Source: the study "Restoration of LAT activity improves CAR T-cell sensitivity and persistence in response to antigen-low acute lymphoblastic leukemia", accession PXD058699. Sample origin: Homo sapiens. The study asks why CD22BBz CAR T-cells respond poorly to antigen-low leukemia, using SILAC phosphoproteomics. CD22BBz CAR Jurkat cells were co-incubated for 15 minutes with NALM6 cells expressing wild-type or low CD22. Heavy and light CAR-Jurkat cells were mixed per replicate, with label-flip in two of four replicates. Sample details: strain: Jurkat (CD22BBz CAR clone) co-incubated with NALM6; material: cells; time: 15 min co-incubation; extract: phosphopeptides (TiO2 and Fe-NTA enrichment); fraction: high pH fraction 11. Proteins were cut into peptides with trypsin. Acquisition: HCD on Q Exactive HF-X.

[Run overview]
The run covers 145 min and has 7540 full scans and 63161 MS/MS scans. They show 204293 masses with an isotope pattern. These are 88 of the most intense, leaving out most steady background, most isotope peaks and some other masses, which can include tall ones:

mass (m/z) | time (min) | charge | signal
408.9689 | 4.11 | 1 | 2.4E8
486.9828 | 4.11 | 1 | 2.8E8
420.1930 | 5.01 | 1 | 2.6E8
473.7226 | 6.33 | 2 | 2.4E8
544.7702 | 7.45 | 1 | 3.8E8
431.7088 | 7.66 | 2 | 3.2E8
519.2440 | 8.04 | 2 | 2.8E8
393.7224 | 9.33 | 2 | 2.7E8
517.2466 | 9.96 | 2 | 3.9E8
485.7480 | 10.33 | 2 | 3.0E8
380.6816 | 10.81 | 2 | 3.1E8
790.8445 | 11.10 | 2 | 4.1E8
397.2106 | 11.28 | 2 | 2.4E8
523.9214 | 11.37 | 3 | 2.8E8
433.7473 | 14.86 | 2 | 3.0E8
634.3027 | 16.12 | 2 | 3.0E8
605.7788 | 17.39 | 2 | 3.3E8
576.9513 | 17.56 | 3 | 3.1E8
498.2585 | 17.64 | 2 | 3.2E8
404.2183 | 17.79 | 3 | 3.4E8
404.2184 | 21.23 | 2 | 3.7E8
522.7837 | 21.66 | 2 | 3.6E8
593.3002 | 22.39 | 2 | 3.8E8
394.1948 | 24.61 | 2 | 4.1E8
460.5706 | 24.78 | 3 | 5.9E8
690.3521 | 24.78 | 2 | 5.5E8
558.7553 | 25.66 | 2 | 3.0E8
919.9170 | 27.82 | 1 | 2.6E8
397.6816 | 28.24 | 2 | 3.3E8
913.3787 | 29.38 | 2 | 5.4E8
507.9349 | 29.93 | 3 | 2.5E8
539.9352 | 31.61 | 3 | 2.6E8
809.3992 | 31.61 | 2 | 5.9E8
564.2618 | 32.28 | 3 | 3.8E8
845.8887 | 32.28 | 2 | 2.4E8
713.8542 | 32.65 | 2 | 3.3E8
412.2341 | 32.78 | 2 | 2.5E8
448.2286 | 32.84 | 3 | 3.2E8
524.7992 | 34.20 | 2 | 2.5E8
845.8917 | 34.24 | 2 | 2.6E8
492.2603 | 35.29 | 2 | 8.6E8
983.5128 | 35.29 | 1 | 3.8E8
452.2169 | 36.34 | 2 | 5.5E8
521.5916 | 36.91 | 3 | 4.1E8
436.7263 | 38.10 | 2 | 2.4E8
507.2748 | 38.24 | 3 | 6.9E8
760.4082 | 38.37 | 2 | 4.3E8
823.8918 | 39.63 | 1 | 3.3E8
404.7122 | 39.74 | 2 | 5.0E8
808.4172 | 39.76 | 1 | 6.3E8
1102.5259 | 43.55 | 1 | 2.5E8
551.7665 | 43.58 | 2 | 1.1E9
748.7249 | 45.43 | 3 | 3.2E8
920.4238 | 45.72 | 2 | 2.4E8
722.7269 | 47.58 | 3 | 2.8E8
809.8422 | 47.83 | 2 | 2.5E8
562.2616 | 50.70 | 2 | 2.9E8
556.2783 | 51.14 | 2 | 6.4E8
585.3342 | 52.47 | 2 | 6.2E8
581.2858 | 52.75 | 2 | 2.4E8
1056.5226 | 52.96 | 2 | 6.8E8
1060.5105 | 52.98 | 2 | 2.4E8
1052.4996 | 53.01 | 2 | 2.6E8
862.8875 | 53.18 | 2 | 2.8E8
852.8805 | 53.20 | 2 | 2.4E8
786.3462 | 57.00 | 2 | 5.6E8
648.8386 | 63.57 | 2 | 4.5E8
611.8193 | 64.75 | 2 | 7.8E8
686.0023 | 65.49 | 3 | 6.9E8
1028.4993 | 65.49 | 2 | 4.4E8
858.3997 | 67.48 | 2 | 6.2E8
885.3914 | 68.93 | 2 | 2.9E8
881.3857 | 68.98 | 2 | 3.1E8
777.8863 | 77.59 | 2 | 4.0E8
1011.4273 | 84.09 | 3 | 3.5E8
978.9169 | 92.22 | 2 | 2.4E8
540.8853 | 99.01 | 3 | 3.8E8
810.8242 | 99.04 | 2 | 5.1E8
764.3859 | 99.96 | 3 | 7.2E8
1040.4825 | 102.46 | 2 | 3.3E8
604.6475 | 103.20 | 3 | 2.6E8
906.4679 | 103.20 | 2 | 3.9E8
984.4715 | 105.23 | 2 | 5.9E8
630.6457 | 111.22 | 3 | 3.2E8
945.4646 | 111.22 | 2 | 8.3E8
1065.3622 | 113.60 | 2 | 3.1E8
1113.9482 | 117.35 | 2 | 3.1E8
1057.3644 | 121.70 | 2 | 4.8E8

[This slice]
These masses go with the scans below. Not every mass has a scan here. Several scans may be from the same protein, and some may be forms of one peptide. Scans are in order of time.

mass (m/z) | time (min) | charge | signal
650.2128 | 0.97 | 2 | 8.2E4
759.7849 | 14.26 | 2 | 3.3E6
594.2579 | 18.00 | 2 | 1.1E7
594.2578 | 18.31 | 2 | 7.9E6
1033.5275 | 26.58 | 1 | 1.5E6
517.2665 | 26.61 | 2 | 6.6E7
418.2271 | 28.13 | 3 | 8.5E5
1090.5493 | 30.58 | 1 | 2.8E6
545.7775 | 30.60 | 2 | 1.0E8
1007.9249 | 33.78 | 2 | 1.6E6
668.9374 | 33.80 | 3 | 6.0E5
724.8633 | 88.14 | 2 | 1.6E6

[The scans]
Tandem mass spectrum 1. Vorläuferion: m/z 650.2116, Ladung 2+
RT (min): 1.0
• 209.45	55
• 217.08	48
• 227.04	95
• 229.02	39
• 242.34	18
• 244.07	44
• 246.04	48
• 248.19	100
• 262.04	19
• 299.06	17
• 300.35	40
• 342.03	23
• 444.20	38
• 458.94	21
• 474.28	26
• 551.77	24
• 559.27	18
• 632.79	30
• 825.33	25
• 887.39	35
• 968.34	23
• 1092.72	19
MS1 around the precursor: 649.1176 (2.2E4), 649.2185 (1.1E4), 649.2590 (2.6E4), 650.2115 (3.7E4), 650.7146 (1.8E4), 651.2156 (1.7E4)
First choice: SEC[+57.0215]DS[+79.9663]S[+79.9663]PEPK[+4.0251] (fair); or S[+79.9663]EC[+57.0215]DSS[+79.9663]PEPK[+4.0251] (speculative)
Too few site-determining ions to place the modification firmly.
Source protein: Serine/arginine repetitive matrix protein 2 (SRRM2, Q9UQ35), if the peptide is right
Fragment assignments, taking the likeliest candidate:
b2	217.08
y2	248.19
y4	474.28
y7-H3PO4	825.33

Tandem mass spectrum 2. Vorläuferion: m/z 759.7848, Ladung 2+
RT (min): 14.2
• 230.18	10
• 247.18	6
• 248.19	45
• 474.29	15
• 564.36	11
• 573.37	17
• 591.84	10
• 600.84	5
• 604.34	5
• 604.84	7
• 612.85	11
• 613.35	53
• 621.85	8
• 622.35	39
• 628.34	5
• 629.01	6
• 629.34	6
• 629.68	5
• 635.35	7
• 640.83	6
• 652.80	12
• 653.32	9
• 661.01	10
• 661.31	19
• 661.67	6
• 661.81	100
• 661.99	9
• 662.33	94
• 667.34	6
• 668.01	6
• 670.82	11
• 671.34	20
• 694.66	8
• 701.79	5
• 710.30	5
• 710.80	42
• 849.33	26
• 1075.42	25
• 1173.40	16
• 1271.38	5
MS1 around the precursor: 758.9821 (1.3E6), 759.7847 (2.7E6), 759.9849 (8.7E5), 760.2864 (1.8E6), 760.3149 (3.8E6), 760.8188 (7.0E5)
First choice: GR[+6.0201]SEC[+57.0215]DS[+79.9663]S[+79.9663]PEPK[+4.0251] (tentative); or GR[+6.0201]S[+79.9663]EC[+57.0215]DS[+79.9663]SPEPK[+4.0251] (speculative); or GR[+6.0201]S[+79.9663]EC[+57.0215]DSS[+79.9663]PEPK[+4.0251] (speculative)
Too few site-determining ions to place the modification firmly.
Source protein: Serine/arginine repetitive matrix protein 2 (SRRM2, Q9UQ35), if the peptide is right
Fragment assignments, taking the likeliest candidate:
y2-H2O	230.18
y2	248.19
y4	474.29
y6-H3PO4	710.30
precursor-H3PO4++	710.80
b10-H3PO4	1173.40
b10	1271.38

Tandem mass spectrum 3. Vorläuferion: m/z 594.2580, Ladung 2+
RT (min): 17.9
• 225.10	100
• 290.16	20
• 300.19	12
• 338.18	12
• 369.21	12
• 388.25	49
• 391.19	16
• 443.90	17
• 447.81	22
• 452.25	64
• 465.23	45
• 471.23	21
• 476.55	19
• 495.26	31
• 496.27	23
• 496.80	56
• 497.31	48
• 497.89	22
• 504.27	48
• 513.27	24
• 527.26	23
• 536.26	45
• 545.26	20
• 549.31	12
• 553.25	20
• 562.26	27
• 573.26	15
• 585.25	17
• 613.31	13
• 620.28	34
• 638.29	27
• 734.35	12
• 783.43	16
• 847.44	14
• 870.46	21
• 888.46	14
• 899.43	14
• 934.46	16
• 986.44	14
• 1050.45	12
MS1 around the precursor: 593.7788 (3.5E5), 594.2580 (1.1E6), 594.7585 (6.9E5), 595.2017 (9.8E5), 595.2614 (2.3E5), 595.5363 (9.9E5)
First choice: HSLS[+79.9663]GSSPGM[+15.9949]K[+4.0251] (speculative); or HSLSGSS[+79.9663]PGM[+15.9949]K[+4.0251] (speculative); or HSLSGS[+79.9663]SPGM[+15.9949]K[+4.0251] (speculative)
Too few site-determining ions to place the modification firmly.
Source protein: Serine/arginine repetitive matrix protein 2 (SRRM2, Q9UQ35), if the peptide is right
Fragment assignments, taking the likeliest candidate:
b2	225.10
b3	338.18
y4-CH4SO	388.25
y4	452.25
precursor-H3PO4++	545.26
precursor-CH4SO++	562.26
precursor-H2O++	585.25
b7-H3PO4	638.29
y10-CH4SO	986.44
y10	1050.45

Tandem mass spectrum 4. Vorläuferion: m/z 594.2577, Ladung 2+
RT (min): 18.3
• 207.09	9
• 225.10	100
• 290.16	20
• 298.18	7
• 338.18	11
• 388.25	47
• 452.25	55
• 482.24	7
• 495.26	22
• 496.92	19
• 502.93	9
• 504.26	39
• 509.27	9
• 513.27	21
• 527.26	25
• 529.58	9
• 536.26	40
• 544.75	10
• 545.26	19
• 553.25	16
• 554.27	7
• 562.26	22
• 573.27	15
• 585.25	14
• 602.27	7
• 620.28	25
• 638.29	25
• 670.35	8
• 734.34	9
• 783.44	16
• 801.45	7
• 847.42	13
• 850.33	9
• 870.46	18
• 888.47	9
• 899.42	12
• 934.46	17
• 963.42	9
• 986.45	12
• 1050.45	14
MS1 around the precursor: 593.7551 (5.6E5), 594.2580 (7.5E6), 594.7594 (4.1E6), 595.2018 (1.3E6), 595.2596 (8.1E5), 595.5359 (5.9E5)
First choice: HSLSGSS[+79.9663]PGM[+15.9949]K[+4.0251] (fair); or HSLSGS[+79.9663]SPGM[+15.9949]K[+4.0251] (speculative)
Too few site-determining ions to place the modification firmly.
Source protein: Serine/arginine repetitive matrix protein 2 (SRRM2, Q9UQ35)
Fragment assignments, taking the likeliest candidate:
b2-H2O	207.09
b2	225.10
y2	298.18
b3	338.18
y4-CH4SO	388.25
y4	452.25
b5	482.24
precursor-CH4SO++	562.26
precursor-H2O++	585.25
b7-H3PO4	638.29
y8	850.33
y9-CH4SO	899.42
y9	963.42
y10-CH4SO	986.45
y10	1050.45

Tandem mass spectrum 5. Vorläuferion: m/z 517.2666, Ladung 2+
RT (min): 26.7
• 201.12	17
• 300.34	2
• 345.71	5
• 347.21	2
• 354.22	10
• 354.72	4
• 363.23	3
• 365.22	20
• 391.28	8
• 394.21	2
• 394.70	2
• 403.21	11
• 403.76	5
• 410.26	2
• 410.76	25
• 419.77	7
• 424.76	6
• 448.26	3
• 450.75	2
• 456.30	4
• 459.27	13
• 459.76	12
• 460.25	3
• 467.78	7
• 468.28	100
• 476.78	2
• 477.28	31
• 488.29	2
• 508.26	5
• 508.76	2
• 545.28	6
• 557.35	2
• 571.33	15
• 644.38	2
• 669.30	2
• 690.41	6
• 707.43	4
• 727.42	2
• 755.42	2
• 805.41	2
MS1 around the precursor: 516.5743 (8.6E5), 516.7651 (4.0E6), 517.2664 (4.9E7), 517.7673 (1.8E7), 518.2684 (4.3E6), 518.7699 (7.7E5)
First choice: DIPR[+6.0201]T[+79.9663]PSR[+6.0201] (firm)
Source protein: Serine/arginine repetitive matrix protein 2 (SRRM2, Q9UQ35)
Fragment assignments:
a2	201.12
y3-H2O	347.21
y6-H3PO4++	354.22
y3	365.22
y6-H2O++	394.21
y6-NH3++	394.70
y6++	403.21
y7-H3PO4++	410.76
y4-H3PO4	448.26
precursor-H3PO4++	468.28
b4	488.29
precursor-H2O++	508.26
precursor-NH3++	508.76
b5-H3PO4	571.33
b5	669.30
y6-H3PO4	707.43
b7-H3PO4	755.42
y6	805.41

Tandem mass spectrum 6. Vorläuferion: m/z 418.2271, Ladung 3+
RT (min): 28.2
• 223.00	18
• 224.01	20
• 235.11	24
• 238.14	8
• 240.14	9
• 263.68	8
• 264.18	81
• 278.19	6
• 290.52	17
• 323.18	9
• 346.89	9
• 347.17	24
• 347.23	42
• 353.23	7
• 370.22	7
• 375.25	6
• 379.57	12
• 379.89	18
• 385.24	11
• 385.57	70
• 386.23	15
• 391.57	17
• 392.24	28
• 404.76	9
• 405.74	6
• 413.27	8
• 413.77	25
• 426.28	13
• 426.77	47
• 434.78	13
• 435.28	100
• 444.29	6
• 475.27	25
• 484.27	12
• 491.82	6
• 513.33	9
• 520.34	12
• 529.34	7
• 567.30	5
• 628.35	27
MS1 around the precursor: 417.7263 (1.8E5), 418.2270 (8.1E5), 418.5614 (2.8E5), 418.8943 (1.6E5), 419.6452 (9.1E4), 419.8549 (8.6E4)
First choice: DGLPR[+6.0201]T[+79.9663]PSR[+6.0201]R[+6.0201] (fair)
Source protein: Serine/arginine repetitive matrix protein 2 (SRRM2, Q9UQ35), if the peptide is right
Fragment assignments:
y4++	264.18
y7+++	323.18
precursor-H3PO4+++	385.57
y3-NH3	413.27
y7-H3PO4++	435.28
y7-H2O++	475.27
y7++	484.27
y8-H3PO4++	491.82
y9-H3PO4++	520.34
b6-H3PO4	628.35

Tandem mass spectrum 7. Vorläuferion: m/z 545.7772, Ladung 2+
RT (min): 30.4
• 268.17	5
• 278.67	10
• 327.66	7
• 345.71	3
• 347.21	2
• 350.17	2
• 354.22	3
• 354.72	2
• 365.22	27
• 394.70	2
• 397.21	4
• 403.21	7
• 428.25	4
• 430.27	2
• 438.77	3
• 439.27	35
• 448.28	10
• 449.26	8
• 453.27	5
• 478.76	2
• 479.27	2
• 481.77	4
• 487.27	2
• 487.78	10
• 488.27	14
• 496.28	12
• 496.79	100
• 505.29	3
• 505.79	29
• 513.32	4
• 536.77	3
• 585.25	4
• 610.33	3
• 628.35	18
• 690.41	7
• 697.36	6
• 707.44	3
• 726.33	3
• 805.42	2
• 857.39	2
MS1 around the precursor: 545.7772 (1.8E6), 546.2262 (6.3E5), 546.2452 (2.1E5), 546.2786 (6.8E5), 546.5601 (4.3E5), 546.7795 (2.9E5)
First choice: DGLPR[+6.0201]T[+79.9663]PSR[+6.0201] (firm)
Source protein: Serine/arginine repetitive matrix protein 2 (SRRM2, Q9UQ35)
Fragment assignments:
y2	268.17
y3-H2O	347.21
y6-H3PO4++	354.22
y3	365.22
y6-NH3++	394.70
y6++	403.21
y8-H3PO4++	439.27
precursor-H3PO4++	496.79
precursor-H2O++	536.77
b6-H3PO4	628.35
y6-H3PO4	707.44
b6	726.33
y6	805.42

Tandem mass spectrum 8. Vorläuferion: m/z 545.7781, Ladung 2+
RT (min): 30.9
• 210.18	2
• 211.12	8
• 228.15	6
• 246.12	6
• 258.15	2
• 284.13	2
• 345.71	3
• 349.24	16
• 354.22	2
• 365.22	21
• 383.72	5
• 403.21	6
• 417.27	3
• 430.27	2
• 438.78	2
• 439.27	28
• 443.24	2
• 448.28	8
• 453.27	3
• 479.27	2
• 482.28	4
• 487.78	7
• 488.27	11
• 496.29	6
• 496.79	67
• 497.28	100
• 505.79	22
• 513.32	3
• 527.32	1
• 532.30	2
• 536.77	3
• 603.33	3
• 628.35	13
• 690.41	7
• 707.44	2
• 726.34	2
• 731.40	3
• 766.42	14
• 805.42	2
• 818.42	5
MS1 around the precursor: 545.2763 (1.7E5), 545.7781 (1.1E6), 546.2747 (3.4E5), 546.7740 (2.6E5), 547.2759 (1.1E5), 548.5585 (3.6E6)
First choice: DGLPR[+6.0201]T[+79.9663]PSR[+6.0201] (tentative)
Source protein: Serine/arginine repetitive matrix protein 2 (SRRM2, Q9UQ35), if the peptide is right
Fragment assignments:
a3	258.15
y6-H3PO4++	354.22
y3	365.22
y6++	403.21
y8-H3PO4++	439.27
precursor-H3PO4++	496.79
precursor-H2O++	536.77
b6-H3PO4	628.35
y6-H3PO4	707.44
b6	726.34
y6	805.42

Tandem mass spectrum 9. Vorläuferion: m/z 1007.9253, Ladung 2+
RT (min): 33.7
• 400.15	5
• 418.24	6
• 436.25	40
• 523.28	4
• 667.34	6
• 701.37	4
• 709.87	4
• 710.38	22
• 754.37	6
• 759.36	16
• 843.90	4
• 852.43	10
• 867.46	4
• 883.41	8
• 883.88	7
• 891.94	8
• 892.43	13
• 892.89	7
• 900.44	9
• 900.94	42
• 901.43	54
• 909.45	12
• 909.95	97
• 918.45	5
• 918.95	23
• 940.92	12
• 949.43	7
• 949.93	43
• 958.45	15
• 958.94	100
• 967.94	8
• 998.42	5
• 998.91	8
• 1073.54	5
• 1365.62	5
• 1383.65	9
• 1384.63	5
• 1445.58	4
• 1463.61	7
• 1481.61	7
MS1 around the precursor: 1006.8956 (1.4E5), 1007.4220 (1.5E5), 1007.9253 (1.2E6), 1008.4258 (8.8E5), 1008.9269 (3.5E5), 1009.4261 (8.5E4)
First choice: DGSGT[+79.9663]PSR[+6.0201]HS[+79.9663]LSGSSPGMK[+4.0251] (tentative); or DGS[+79.9663]GTPSR[+6.0201]HS[+79.9663]LSGSSPGMK[+4.0251] (speculative); or DGSGT[+79.9663]PS[+79.9663]R[+6.0201]HSLSGSSPGMK[+4.0251] (speculative); or DGS[+79.9663]GTPS[+79.9663]R[+6.0201]HSLSGSSPGMK[+4.0251] (speculative)
Too few site-determining ions to place the modification firmly.
Source protein: Serine/arginine repetitive matrix protein 2 (SRRM2, Q9UQ35)
Fragment assignments, taking the likeliest candidate:
b5-H3PO4	400.15
y4-H2O	418.24
y4	436.25
y5	523.28
y7	667.34
y14-H3PO4++	710.38
y8	754.37
y14++	759.36
y9	867.46
b9-H3PO4	883.41
b18-H3PO4++	883.88
y18-H3PO4++	901.43
precursor-H3PO4++	958.94
precursor-H2O++	998.91
y11-H3PO4	1073.54
b15-H3PO4	1481.61

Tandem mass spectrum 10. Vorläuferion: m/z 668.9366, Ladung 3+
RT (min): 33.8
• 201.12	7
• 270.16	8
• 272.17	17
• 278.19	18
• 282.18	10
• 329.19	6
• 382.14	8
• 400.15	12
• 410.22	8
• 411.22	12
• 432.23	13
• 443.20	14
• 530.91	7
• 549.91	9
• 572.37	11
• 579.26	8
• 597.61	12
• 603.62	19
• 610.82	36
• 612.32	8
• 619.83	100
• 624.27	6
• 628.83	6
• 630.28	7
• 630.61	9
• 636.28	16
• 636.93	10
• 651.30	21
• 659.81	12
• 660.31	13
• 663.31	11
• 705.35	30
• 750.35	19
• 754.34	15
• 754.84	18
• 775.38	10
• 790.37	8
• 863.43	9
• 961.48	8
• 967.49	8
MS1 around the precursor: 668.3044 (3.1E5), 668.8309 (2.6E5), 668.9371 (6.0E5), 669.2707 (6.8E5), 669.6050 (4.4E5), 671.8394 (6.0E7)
First choice: DGSGT[+79.9663]PSRHS[+79.9663]LSGSSPGMK (speculative); or DGSGT[+79.9663]PS[+79.9663]RHSLSGSSPGMK (speculative); or DGS[+79.9663]GTPSRHS[+79.9663]LSGSSPGMK (speculative); or DGS[+79.9663]GTPS[+79.9663]RHSLSGSSPGMK (speculative)
Too few site-determining ions to place the modification firmly.
Source protein: Serine/arginine repetitive matrix protein 2 (SRRM2, Q9UQ35)
Fragment assignments, taking the likeliest candidate:
b5-H3PO4	400.15
y4	432.23
precursor-H3PO4+++	636.28
y7	663.31
y14-H3PO4++	705.35
y8	750.35
y14++	754.34
y14++ isotope	754.84
y9	863.43

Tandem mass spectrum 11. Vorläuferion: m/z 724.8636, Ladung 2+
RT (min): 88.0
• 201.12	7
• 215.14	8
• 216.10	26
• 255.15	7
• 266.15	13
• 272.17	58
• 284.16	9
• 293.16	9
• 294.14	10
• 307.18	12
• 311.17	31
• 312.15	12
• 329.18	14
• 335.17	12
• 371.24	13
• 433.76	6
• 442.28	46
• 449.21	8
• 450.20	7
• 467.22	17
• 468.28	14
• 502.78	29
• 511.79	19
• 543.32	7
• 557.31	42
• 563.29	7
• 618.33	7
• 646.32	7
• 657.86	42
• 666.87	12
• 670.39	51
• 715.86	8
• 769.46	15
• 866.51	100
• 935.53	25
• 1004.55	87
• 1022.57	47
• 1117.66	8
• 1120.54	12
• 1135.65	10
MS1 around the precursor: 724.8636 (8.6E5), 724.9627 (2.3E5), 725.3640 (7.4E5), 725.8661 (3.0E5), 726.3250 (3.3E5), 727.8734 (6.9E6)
First choice: QSISS[+79.9663]PVLDAVPR (firm)
Source protein: Serine/arginine repetitive matrix protein 2 (SRRM2, Q9UQ35)
Fragment assignments:
int SI	201.12
b2	216.10
y2-NH3	255.15
y2	272.17
b3-H2O	311.17
b3-NH3	312.15
b3	329.18
y3	371.24
y8++	433.76
y4	442.28
y9-H3PO4++	468.28
y10-H3PO4++	511.79
y5	557.31
y6	670.39
precursor-H2O++	715.86
y7	769.46
y8	866.51
y9-H3PO4	935.53
y10-H3PO4	1022.57
y10	1120.54
y11-H3PO4	1135.65

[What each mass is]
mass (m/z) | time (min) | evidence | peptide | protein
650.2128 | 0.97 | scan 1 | SEC[+57.0215]DS[+79.9663]S[+79.9663]PEPK[+4.0251] (uncertain) | SRRM2, if the peptide is right
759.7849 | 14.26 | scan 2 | GR[+6.0201]SEC[+57.0215]DS[+79.9663]S[+79.9663]PEPK[+4.0251] (uncertain) | SRRM2, if the peptide is right
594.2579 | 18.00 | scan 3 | HSLS[+79.9663]GSSPGM[+15.9949]K[+4.0251] (only a guess) | SRRM2, if the peptide is right
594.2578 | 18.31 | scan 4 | HSLSGSS[+79.9663]PGM[+15.9949]K[+4.0251] (site uncertain) | SRRM2
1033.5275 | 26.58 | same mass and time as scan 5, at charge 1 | DIPR[+6.0201]T[+79.9663]PSR[+6.0201] | SRRM2
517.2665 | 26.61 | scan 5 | DIPR[+6.0201]T[+79.9663]PSR[+6.0201] | SRRM2
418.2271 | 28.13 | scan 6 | DGLPR[+6.0201]T[+79.9663]PSR[+6.0201]R[+6.0201] (uncertain) | SRRM2, if the peptide is right
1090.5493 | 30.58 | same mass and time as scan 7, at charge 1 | DGLPR[+6.0201]T[+79.9663]PSR[+6.0201] | SRRM2
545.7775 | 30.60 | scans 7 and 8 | DGLPR[+6.0201]T[+79.9663]PSR[+6.0201] | SRRM2
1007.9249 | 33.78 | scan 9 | DGSGT[+79.9663]PSR[+6.0201]HS[+79.9663]LSGSSPGMK[+4.0251] (site uncertain) | SRRM2
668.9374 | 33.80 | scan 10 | DGSGT[+79.9663]PSRHS[+79.9663]LSGSSPGMK (site uncertain) | SRRM2
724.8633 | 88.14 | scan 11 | QSISS[+79.9663]PVLDAVPR | SRRM2

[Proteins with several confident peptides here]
- Scans 4, 5, 7, 9, 10 and 11: 5 peptides of Serine/arginine repetitive matrix protein 2 (SRRM2, Q9UQ35). These scans cover residues 1400-1412, 1429-1437 and 1449-1475 of its 2752 residues. Scans 1, 2, 3, 6 and 8 may belong here too.